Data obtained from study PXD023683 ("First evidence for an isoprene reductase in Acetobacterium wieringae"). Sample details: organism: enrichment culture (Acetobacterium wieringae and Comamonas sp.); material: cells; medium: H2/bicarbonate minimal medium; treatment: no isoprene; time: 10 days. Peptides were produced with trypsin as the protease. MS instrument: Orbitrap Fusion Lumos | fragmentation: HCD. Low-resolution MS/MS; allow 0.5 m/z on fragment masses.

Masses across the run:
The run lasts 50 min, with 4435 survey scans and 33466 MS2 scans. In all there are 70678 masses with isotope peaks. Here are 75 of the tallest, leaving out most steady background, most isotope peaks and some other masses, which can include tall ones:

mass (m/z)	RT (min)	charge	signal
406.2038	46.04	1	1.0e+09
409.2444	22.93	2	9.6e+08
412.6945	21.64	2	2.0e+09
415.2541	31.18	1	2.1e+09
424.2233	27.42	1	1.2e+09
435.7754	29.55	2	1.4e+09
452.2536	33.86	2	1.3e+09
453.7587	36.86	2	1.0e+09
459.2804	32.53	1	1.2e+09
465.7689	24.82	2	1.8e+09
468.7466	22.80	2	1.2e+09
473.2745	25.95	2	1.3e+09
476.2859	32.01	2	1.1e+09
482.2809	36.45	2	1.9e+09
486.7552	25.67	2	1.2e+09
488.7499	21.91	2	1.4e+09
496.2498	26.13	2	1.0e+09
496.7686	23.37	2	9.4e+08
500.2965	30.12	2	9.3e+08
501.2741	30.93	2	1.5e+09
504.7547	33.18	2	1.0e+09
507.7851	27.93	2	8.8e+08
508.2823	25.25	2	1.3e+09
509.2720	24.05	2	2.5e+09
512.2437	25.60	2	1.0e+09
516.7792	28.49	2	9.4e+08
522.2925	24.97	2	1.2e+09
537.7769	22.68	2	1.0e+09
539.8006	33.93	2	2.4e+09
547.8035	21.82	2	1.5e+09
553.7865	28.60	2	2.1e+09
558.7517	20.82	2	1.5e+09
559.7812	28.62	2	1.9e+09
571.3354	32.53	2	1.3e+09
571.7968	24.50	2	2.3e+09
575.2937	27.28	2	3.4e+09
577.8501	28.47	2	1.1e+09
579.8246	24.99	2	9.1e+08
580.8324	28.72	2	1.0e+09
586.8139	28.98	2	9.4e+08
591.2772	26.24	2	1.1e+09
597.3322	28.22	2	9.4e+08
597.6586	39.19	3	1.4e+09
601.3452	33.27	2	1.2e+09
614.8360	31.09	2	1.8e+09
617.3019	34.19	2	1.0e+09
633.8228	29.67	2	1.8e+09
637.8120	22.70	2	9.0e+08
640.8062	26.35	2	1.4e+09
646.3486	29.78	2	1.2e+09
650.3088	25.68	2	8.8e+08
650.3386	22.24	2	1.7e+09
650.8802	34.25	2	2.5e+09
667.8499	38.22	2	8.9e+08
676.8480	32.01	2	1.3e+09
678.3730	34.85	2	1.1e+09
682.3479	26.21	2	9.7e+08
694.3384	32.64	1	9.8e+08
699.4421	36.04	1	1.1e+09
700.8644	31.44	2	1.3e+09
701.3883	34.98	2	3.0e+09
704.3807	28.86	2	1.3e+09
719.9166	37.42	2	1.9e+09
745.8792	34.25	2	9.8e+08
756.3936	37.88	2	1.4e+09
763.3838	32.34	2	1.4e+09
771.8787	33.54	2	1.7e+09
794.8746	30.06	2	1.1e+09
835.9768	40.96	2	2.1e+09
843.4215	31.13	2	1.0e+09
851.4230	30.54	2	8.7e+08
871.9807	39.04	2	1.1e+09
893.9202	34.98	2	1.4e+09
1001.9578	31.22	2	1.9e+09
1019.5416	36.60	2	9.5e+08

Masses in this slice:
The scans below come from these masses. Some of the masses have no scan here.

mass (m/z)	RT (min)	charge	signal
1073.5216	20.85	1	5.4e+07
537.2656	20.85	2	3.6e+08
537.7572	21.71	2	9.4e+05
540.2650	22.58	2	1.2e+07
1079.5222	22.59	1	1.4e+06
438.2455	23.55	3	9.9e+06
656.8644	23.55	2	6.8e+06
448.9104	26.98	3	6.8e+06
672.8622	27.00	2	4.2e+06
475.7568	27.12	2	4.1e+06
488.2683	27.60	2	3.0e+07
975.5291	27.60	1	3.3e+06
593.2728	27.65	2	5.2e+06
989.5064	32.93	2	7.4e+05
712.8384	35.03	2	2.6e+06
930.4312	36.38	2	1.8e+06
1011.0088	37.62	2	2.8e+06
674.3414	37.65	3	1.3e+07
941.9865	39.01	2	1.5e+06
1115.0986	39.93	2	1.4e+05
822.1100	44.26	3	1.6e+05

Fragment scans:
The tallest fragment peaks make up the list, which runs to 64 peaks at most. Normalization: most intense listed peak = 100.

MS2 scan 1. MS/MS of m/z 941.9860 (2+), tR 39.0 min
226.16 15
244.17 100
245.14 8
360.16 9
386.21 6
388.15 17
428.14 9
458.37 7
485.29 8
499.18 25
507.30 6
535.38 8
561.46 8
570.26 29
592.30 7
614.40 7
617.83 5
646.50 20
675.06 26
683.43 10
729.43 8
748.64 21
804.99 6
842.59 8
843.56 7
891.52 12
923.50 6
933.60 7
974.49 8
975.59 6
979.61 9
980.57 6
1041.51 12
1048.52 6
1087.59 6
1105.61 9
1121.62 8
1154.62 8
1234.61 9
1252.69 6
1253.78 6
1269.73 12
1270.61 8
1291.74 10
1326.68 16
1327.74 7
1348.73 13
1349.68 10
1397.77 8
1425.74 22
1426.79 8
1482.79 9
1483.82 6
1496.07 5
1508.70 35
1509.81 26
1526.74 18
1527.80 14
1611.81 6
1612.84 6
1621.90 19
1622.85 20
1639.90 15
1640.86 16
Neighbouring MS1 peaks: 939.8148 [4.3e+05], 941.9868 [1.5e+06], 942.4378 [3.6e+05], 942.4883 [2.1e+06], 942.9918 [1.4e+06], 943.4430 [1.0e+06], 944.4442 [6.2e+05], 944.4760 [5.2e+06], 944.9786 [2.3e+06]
Assignments: 244.17 = y2+ +PK, 458.37 = y4+ +TI, 614.40 = y6+ +GV, 729.43 = y7+ +D, 842.59 = y8+ +L, 979.61 = y9+ +H, 1291.74 = y12+ +PNT, 646.50 = y12++, 1348.73 = y13+ +G, 675.06 = y13++, 748.64 = y14++ +F, 804.99 = y15++ +I, 388.15 = b3+ +(-17.03)-QYI, 535.38 = b4+ +F, 592.30 = b5+ +G, 1041.51 = b9+, 1154.62 = b10+ +L, 1269.73 = b11+ +D, 1326.68 = b12+ +G, 1425.74 = b13+ +V, 1526.74 = b14+ +T, 1639.90 = b15+ +I, 226.16 = y2-H2O+, 1252.69 = b11-NH3+, 1508.70 = b14-H2O+, 1621.90 = b15-H2O+, 360.16 = a3+, 507.30 = a4+, 1611.81 = a15+, 980.57 = y9+ M+1, 1253.78 = b11-NH3+ M+1, 1270.61 = b11+ M+1, 1327.74 = b12+ M+1, 1349.68 = y13+ M+1, 1426.79 = b13+ M+1, 1509.81 = b14-H2O+ M+1, 1527.80 = b14+ M+1, 1640.86 = b15+ M+1
Potential peptides:
- (-17.03)-QYIFGPNTHLDGVTIPK, very strong

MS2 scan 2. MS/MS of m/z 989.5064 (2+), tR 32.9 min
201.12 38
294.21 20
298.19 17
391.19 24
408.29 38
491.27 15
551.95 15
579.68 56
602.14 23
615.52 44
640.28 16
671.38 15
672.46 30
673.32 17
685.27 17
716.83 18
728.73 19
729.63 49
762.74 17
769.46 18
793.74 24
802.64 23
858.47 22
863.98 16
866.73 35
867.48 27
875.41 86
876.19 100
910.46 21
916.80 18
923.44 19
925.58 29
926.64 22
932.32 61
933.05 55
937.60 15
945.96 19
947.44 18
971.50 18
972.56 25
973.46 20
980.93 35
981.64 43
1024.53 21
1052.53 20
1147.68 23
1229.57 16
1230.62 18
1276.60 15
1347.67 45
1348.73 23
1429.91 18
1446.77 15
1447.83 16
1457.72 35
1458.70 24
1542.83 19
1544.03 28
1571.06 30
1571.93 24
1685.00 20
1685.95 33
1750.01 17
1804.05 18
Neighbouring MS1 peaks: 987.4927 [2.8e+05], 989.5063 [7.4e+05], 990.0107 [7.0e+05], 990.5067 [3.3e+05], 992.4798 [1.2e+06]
Assignments: 294.21 = y2+ +FK, 408.29 = y3+ +N, 762.74 = y14++, 1750.01 = y16+ +PE, 875.41 = y16++, 932.32 = y17++ +I, 769.46 = b7+, 866.73 = b8+ +P, 1052.53 = b10+ +SV, 1457.72 = b14+, 729.63 = b14++, 1571.06 = b15+ +L, 1685.00 = b16+ +N, 916.80 = b17++ +F, 391.19 = y3-NH3+, 201.12 = a2+, 298.19 = a3+, 925.58 = a9+, 1804.05 = a17+, 980.93 = parent-H2O++, 1458.70 = b14+ M+1, 1571.93 = b15+ M+1
Potential peptides:
- DIPEASRPSVYNGALNFK, very strong

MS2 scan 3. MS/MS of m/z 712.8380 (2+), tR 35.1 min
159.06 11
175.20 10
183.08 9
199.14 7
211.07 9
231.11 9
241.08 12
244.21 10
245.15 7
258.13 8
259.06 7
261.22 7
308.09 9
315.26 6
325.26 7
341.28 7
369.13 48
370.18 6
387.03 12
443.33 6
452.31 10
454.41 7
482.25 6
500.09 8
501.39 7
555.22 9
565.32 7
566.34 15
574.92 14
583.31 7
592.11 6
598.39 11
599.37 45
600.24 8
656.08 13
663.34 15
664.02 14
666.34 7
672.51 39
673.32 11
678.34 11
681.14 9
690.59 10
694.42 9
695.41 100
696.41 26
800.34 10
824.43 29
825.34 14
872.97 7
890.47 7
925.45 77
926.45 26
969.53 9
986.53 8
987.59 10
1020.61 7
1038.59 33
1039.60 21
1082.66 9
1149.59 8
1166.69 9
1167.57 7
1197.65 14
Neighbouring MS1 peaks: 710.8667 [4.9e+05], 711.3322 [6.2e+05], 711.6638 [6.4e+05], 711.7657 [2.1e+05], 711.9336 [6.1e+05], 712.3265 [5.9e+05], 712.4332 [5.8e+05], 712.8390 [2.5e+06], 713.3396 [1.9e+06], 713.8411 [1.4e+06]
Assignments: 175.20 = y1+ +R, 598.39 = y4+ +FFE, 695.41 = y5+ +P, 824.43 = y6+ +E, 925.45 = y7+ +T, 1038.59 = y8+ +L, 1166.69 = y9+ +Q, 678.34 = y5-NH3+, 454.41 = y7-H2O++, 1020.61 = y8-H2O+, 1149.59 = y9-NH3+, 241.08 = b2-H2O+, 369.13 = b3-H2O+, 482.25 = b4-H2O+, 583.31 = b5-H2O+, 231.11 = a2+, 696.41 = y5+ M+1, 825.34 = y6+ M+1, 926.45 = y7+ M+1, 1039.60 = y8+ M+1, 1167.57 = y9+ M+1
Potential peptides:
- EEQLTEPFFER, very strong

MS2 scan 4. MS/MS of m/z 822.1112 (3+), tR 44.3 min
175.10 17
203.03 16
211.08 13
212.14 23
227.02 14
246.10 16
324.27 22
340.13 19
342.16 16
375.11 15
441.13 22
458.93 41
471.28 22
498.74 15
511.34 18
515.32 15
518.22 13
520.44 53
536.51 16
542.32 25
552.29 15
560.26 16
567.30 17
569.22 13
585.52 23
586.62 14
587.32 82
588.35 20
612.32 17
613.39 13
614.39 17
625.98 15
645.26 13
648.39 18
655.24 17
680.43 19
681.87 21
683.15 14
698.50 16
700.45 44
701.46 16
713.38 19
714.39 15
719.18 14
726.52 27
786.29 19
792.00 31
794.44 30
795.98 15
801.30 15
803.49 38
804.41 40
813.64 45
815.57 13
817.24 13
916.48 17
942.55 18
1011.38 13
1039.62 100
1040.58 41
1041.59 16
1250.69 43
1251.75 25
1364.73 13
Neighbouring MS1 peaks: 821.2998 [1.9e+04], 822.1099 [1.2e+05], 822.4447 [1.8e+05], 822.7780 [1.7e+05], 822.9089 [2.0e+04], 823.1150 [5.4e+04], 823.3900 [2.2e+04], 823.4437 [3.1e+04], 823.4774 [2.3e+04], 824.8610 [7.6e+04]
Assignments: 587.32 = y5+, 700.45 = y6+ +L, 813.64 = y7+ +I, 942.55 = y8+ +E, 1039.62 = y9+ +P, 520.44 = y9++, 1250.69 = y11+ +PN, 625.98 = y11++, 1364.73 = y12+ +N, 683.15 = y12++, 203.03 = b2+ +MA, 375.11 = b4+ +AT, 698.50 = b7+ +PII, 916.48 = b9+ +FA, 458.93 = b9++, 713.38 = b14++, 567.30 = b6-H2O+, 680.43 = b7-H2O+, 175.10 = a2+, 588.35 = y5+ M+1, 701.46 = y6+ M+1, 1040.58 = y9+ M+1, 1251.75 = y11+ M+1
Potential peptides:
- MAATPIIFALANPNPEILPEDVK, very strong

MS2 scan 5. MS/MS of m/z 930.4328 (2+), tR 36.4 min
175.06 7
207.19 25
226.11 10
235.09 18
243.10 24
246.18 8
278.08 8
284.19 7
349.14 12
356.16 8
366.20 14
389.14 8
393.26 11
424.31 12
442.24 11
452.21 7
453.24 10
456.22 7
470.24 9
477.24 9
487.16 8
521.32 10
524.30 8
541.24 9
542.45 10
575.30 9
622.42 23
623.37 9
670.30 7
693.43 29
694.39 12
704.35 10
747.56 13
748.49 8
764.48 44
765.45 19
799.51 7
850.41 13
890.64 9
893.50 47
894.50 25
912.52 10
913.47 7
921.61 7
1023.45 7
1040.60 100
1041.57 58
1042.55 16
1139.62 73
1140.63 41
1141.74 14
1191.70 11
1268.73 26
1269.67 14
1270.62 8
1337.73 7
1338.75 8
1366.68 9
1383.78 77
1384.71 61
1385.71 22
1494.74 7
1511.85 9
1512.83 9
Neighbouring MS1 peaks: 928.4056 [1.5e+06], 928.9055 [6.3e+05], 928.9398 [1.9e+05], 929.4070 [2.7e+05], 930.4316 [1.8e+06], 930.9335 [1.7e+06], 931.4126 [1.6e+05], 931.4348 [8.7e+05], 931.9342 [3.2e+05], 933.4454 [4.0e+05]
Assignments: 175.06 = y1+ +R, 246.18 = y2+ +A, 393.26 = y3+ +F, 521.32 = y4+ +Q, 622.42 = y5+ +T, 693.43 = y6+ +A, 764.48 = y7+ +A, 893.50 = y8+ +E, 1040.60 = y9+ +F, 1139.62 = y10+ +V, 1268.73 = y11+ +E, 1383.78 = y12+ +N(+0.98), 1511.85 = y13+ +Q, 235.09 = b2+ +AY, 349.14 = b3+ +N, 477.24 = b4+ +Q, 1023.45 = y9-NH3+, 1366.68 = y12-NH3+, 1494.74 = y13-NH3+, 575.30 = b5-NH3+, 704.35 = b6-NH3+, 207.19 = a2+, 747.56 = y13-H2O++ or y7-NH3+, 921.61 = parent-H2O++, 623.37 = y5+ M+1, 694.39 = y6+ M+1, 765.45 = y7+ M+1, 894.50 = y8+ M+1, 1041.57 = y9+ M+1, 1140.63 = y10+ M+1, 1269.67 = y11+ M+1, 1384.71 = y12+ M+1, 1512.83 = y13+ M+1
Potential peptides:
- AYNQN(+0.98)EVFEAATQFAR, very strong

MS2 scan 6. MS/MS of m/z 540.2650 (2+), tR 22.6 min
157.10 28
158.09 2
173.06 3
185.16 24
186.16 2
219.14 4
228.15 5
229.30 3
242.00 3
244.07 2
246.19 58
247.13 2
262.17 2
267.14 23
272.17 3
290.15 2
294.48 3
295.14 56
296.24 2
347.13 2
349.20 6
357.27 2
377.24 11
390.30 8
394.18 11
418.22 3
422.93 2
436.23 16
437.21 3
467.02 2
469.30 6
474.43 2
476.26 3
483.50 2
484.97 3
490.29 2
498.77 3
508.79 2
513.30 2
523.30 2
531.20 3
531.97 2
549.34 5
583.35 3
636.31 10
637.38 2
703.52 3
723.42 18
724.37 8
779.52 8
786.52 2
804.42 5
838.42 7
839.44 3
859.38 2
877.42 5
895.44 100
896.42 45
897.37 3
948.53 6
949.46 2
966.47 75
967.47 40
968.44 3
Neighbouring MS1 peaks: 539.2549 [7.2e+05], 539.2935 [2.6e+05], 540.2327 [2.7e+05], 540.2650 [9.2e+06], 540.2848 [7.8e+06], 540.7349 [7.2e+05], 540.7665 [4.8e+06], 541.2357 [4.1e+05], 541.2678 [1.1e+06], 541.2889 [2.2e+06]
Assignments: 262.17 = y2+ +DK, 349.20 = y3+ +S, 436.23 = y4+ +S, 549.34 = y5+ +I, 636.31 = y6+ +S, 723.42 = y7+ +S, 838.42 = y8+ +D, 895.44 = y9+ +G, 966.47 = y10+ +A, 185.16 = b2+ +IA, 357.27 = b4+ +GD, 244.07 = y2-H2O+, 418.22 = y4-H2O+, 877.42 = y9-H2O+, 948.53 = y10-H2O+, 513.30 = b6-H2O+, 157.10 = a2+, 437.21 = y4+ M+1, 637.38 = y6+ M+1, 724.37 = y7+ M+1, 839.44 = y8+ M+1, 896.42 = y9+ M+1, 967.47 = y10+ M+1
Potential peptides:
- IAGDSSISSDK, very strong

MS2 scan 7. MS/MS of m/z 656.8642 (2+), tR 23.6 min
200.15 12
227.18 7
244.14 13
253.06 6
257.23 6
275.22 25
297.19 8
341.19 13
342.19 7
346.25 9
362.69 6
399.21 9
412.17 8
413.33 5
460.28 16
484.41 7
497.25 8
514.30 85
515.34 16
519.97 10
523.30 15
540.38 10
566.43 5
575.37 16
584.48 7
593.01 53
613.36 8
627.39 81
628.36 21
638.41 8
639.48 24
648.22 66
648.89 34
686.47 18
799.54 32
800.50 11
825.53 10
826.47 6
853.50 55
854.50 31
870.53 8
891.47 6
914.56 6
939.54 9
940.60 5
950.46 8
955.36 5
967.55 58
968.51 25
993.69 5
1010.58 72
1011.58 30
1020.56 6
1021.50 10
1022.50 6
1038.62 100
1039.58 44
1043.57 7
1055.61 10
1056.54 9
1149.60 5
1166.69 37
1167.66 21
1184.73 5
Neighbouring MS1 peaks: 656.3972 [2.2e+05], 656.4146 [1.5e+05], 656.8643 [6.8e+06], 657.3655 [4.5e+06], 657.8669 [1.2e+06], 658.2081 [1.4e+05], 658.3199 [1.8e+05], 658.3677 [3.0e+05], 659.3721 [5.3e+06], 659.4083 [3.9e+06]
Assignments: 275.22 = y2+ +KK, 346.25 = y3+ +A, 460.28 = y4+ +N, 686.47 = y6+ +PE, 799.54 = y7+ +L, 914.56 = y8+ +D, 1043.57 = y9+ +E, 399.21 = b3+ +RLE, 514.30 = b4+ +D, 627.39 = b5+ +L, 853.50 = b7+ +PE, 967.55 = b8+ +N, 484.41 = b8++, 1038.62 = b9+ +A, 519.97 = b9++, 1166.69 = b10+ +K, 257.23 = y2-H2O+, 497.25 = b4-NH3+, 950.46 = b8-NH3+, 1020.56 = b9-H2O+, 1021.50 = b9-NH3+, 1149.60 = b10-NH3+, 825.53 = a7+, 939.54 = a8+, 648.22 = parent-H2O++, 515.34 = b4+ M+1, 628.36 = b5+ M+1, 800.50 = y7+ M+1, 854.50 = b7+ M+1, 968.51 = b8+ M+1, 1022.50 = b9-NH3+ M+1, 1039.58 = b9+ M+1, 1167.66 = b10+ M+1
Potential peptides:
- RLEDLPENAKK, very strong

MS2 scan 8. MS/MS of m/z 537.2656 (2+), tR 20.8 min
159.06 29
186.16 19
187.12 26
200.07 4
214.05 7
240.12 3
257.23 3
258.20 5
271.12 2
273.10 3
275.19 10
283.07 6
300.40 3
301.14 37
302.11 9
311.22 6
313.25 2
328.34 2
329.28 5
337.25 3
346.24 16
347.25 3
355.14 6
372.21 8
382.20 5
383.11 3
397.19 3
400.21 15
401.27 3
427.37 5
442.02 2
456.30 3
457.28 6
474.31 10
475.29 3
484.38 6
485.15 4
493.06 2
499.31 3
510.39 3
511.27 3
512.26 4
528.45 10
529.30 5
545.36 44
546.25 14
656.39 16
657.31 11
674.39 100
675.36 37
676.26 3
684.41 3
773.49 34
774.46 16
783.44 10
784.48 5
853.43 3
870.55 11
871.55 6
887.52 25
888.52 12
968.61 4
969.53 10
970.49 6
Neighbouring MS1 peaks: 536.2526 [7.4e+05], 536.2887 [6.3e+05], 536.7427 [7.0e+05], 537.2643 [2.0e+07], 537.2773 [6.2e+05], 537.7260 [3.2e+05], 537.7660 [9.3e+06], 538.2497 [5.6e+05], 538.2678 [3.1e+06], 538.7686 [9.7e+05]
Assignments: 275.19 = y2+ +QK, 346.24 = y3+ +A, 474.31 = y4+ +Q, 545.36 = y5+ +A, 674.39 = y6+ +E, 773.49 = y7+ +V, 887.52 = y8+ +N, 187.12 = b2+ +DA, 301.14 = b3+ +N, 400.21 = b4+ +V, 257.23 = y2-H2O+, 258.20 = y2-NH3+, 456.30 = y4-H2O+, 457.28 = y4-NH3+, 656.39 = y6-H2O+, 870.55 = y8-NH3+, 283.07 = b3-H2O+, 382.20 = b4-H2O+, 511.27 = b5-H2O+, 512.26 = b5-NH3+, 159.06 = a2+, 372.21 = a4+, 528.45 = parent-H2O++, 401.27 = b4+ M+1, 475.29 = y4+ M+1, 546.25 = y5+ M+1, 675.36 = y6+ M+1, 774.46 = y7+ M+1, 871.55 = y8-NH3+ M+1, 888.52 = y8+ M+1
Potential peptides:
- DANVEAQAQK, very strong

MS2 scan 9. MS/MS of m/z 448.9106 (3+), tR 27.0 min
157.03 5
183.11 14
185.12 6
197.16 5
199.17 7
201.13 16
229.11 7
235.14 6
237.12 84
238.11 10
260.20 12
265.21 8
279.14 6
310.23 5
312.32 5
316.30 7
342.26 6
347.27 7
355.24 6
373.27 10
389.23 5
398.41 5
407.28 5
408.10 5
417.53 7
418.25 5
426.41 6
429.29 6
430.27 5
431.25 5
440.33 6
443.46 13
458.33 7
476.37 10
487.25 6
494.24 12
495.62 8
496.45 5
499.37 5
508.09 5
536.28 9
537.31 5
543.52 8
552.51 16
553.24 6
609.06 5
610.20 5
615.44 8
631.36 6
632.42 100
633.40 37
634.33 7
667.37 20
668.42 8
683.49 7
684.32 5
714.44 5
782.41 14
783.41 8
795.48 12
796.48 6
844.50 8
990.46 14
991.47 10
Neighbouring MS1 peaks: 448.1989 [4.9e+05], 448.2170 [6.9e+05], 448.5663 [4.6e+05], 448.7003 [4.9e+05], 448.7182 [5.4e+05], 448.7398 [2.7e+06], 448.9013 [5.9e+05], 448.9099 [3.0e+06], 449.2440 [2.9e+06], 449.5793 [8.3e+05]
Assignments: 260.20 = y2+ +LK, 494.24 = y4+ +YA, 631.36 = y5+ +H, 316.30 = y5++, 990.46 = y8+ +DED, 495.62 = y8++, 552.51 = y9++ +L, 609.06 = y10++ +I, 355.24 = b3+ +KIL, 714.44 = b6+ +DED, 426.41 = b7++ +H, 476.37 = y4-H2O+, 991.47 = y8+ M+1
Potential peptides:
- KILDEDHYALK, very strong

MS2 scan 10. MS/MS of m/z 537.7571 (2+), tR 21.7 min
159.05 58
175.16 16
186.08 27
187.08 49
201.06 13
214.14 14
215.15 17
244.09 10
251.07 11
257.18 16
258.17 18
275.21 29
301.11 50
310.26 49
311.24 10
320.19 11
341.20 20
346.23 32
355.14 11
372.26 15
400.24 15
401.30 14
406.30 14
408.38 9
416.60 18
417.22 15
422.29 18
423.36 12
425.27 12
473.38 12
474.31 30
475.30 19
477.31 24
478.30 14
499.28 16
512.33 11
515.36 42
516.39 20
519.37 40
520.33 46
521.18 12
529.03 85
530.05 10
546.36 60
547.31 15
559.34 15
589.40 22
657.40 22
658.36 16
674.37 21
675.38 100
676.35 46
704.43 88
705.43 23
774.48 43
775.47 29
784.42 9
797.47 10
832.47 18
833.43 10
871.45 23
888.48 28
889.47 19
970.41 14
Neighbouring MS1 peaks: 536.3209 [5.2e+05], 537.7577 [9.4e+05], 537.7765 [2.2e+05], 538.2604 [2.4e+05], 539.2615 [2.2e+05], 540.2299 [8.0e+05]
Relative to scan 8, the neutral mass is about 0.98 Da heavier. Recurring here: scan 8's b2+, b3+, b4+, y2+ and y3+.
Assignments: 275.21 = y2+ +QK, 346.23 = y3+ +A, 475.30 = y4+ +Q(+0.98), 546.36 = y5+ +A, 675.38 = y6+ +E, 774.48 = y7+ +V, 888.48 = y8+ +N, 187.08 = b2+ +DA, 301.11 = b3+ +N, 400.24 = b4+ +V, 257.18 = y2-H2O+, 258.17 = y2-NH3+, 657.40 = y6-H2O+, 871.45 = y8-NH3+, 159.05 = a2+, 372.26 = a4+, 529.03 = parent-H2O++, 547.31 = y5+ M+1, 676.35 = y6+ M+1, 889.47 = y8+ M+1
Potential peptides:
- DANVEAQ(+0.98)AQK, strong

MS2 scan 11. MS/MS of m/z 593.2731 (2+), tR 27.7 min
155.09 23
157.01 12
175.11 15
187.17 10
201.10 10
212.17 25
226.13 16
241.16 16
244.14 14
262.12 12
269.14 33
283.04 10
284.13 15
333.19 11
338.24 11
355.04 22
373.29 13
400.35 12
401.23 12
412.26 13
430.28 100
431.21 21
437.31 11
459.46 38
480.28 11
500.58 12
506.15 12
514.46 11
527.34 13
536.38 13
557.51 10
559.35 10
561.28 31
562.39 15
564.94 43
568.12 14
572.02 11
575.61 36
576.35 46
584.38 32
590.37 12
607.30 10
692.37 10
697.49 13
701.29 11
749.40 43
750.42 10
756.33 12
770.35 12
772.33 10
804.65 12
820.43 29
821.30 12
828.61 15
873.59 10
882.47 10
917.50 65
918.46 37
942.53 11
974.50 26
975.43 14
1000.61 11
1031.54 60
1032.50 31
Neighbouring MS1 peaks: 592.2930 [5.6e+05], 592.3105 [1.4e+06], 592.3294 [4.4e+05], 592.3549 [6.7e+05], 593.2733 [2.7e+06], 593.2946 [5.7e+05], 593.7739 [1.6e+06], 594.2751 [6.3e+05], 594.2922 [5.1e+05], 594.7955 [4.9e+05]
Assignments: 333.19 = y3+ +GEK, 430.28 = y4+ +P, 561.28 = y5+ +M, 692.37 = y6+ +M, 749.40 = y7+ +G, 820.43 = y8+ +A, 917.50 = y9+ +P, 459.46 = y9++, 974.50 = y10+ +G, 1031.54 = y11+ +G, 564.94 = y12++ +P, 155.09 = b2+ +GP, 212.17 = b3+ +G, 269.14 = b4+ +G, 437.31 = b6+ +PA, 756.33 = b9+ +GMM, 412.26 = y4-H2O+, 607.30 = b8-H2O+, 241.16 = a4+, 338.24 = a5+, 882.47 = a11+, 584.38 = parent-H2O++, 431.21 = y4+ M+1, 562.39 = y5+ M+1, 750.42 = y7+ M+1, 821.30 = y8+ M+1, 918.46 = y9+ M+1, 975.43 = y10+ M+1, 1032.50 = y11+ M+1
Potential peptides:
- GPGGPAGMMPGEK, very strong

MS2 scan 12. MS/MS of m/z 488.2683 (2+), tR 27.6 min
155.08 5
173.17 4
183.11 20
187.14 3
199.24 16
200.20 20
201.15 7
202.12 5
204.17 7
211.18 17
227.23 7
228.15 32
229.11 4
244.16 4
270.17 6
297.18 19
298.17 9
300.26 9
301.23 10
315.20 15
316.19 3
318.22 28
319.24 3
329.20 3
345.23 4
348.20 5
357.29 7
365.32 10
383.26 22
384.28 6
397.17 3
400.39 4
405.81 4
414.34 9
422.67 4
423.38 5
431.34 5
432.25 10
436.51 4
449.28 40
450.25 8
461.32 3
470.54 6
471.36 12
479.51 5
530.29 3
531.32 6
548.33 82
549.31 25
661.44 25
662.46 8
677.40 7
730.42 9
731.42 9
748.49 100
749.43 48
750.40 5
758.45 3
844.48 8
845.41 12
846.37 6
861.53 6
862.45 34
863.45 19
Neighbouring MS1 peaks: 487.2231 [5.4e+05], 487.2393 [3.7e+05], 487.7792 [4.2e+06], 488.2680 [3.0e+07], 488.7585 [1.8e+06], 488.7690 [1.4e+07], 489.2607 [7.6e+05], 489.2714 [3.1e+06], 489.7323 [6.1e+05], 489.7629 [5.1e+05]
Assignments: 204.17 = y2+ +GK, 318.22 = y3+ +N, 449.28 = y4+ +M, 548.33 = y5+ +V, 661.44 = y6+ +I, 748.49 = y7+ +S, 862.45 = y8+ +N, 228.15 = b2+ +LN, 315.20 = b3+ +S, 187.14 = y2-NH3+, 300.26 = y3-H2O+, 301.23 = y3-NH3+, 530.29 = y5-H2O+, 531.32 = y5-NH3+, 730.42 = y7-H2O+, 731.42 = y7-NH3+, 844.48 = y8-H2O+, 845.41 = y8-NH3+, 211.18 = b2-NH3+, 297.18 = b3-H2O+, 200.20 = a2+, 450.25 = y4+ M+1, 549.31 = y5+ M+1, 662.46 = y6+ M+1, 749.43 = y7+ M+1, 846.37 = y8-NH3+ M+1, 863.45 = y8+ M+1
Potential peptides:
- LNSIVMNGK, very strong

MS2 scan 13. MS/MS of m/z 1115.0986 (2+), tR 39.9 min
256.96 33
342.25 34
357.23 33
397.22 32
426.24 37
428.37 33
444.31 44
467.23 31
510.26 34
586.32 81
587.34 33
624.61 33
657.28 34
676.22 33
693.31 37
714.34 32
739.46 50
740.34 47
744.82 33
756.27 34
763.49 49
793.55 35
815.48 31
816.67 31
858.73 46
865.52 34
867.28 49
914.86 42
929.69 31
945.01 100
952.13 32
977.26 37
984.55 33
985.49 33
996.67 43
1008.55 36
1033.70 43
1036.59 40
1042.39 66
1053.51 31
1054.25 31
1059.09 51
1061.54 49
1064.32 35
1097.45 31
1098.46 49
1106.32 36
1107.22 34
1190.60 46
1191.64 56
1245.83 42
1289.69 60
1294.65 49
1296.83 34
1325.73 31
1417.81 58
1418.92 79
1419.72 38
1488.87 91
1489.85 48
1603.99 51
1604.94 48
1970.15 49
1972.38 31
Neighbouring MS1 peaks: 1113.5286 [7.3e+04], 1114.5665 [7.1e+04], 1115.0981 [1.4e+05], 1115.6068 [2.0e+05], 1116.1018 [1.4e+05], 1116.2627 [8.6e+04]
Assignments: 586.32 = y5+, 714.34 = y6+ +K, 815.48 = y7+ +T, 1061.54 = y9+ +FV, 1190.60 = y10+ +E, 1289.69 = y11+ +V, 1417.81 = y13+ +GA, 1488.87 = y14+ +A, 744.82 = y14++, 1603.99 = y15+ +D, 952.13 = y18++ +DAL, 1008.55 = y19++ +L, 1106.32 = parent-H2O++, 587.34 = y5+ M+1, 1489.85 = y14+ M+1, 1604.94 = y15+ M+1
Potential peptides:
- NVLDALDAGAVEFVTKPNVTR, very strong

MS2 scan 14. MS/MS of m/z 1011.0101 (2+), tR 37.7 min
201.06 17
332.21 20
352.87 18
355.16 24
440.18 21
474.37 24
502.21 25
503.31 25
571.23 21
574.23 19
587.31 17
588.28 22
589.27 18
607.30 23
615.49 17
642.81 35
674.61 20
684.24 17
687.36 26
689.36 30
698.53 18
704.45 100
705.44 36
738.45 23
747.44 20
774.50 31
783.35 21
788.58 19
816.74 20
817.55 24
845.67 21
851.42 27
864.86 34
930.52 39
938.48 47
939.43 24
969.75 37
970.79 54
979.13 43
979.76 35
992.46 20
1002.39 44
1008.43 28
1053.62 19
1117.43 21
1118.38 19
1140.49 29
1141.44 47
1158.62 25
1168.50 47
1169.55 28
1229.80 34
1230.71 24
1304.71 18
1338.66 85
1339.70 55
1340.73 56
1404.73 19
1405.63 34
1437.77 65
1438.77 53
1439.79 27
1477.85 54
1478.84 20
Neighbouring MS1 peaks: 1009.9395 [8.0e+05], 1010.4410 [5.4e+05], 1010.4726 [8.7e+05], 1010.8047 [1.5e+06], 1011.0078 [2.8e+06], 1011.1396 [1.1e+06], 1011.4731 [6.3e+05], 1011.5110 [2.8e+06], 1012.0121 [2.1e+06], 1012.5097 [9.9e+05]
Assignments: 503.31 = y4+, 574.23 = y5+ +A, 689.36 = y6+ +D, 817.55 = y7+ +K, 930.52 = y8+ +L, 1158.62 = y10+ +EV, 1229.80 = y11+ +A, 615.49 = y11++, 992.46 = b9+, 201.06 = a2+, 1304.71 = a12+, 1002.39 = parent-H2O++, 1230.71 = y11+ M+1
Potential peptides:
- EVSESM(+15.99)LAEVLKDANELK, very strong

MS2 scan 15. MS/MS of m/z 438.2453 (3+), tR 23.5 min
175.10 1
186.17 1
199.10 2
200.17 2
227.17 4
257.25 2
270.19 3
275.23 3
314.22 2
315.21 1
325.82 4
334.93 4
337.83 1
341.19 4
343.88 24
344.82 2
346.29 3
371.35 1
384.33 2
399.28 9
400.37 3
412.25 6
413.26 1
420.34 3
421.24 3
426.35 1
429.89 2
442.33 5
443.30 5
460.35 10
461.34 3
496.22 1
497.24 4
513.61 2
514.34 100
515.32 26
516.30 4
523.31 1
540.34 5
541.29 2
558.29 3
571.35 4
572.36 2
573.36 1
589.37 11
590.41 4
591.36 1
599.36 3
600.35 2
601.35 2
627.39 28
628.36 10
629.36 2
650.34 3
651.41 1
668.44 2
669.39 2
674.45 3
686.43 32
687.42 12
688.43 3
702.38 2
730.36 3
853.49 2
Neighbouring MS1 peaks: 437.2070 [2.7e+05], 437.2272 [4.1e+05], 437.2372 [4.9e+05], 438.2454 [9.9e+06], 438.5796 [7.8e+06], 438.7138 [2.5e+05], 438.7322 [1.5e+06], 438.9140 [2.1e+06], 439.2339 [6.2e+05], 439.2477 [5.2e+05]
The same neutral mass as scan 7, in a different charge state and at about the same time. The peaks in common include scan 7's b3+, b4+, b5+, b7+, y2+, y3+, y4+ and y6+.
Assignments: 275.23 = y2+ +KK, 346.29 = y3+ +A, 460.35 = y4+ +N, 589.37 = y5+ +E, 686.43 = y6+ +P, 343.88 = y6++, 270.19 = b2+ +RL, 399.28 = b3+ +E, 200.17 = b3++, 514.34 = b4+ +D, 627.39 = b5+ +L, 853.49 = b7+ +PE, 442.33 = y4-H2O+, 571.35 = y5-H2O+, 669.39 = y6-NH3+, 497.24 = b4-NH3+, 461.34 = y4+ M+1, 515.32 = b4+ M+1, 590.41 = y5+ M+1, 628.36 = b5+ M+1, 687.42 = y6+ M+1
Potential peptides:
- RLEDLPENAKK, very strong

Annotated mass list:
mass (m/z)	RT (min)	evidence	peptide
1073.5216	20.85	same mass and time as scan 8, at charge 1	DANVEAQAQK
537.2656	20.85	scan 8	DANVEAQAQK
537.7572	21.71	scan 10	DANVEAQ(+0.98)AQK
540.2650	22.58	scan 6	IAGDSSISSDK
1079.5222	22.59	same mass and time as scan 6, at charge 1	IAGDSSISSDK
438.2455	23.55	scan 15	RLEDLPENAKK
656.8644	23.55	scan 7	RLEDLPENAKK
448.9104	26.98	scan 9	KILDEDHYALK
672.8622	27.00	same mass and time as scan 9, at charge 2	KILDEDHYALK
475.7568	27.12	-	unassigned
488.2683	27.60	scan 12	LNSIVMNGK
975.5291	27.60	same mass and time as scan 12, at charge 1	LNSIVMNGK
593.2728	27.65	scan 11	GPGGPAGMMPGEK
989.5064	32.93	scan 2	DIPEASRPSVYNGALNFK
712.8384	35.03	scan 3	EEQLTEPFFER
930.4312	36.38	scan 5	AYNQN(+0.98)EVFEAATQFAR
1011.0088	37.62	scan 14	EVSESM(+15.99)LAEVLKDANELK
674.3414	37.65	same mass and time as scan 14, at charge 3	EVSESM(+15.99)LAEVLKDANELK
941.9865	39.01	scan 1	(-17.03)-QYIFGPNTHLDGVTIPK
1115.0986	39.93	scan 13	NVLDALDAGAVEFVTKPNVTR
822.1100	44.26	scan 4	MAATPIIFALANPNPEILPEDVK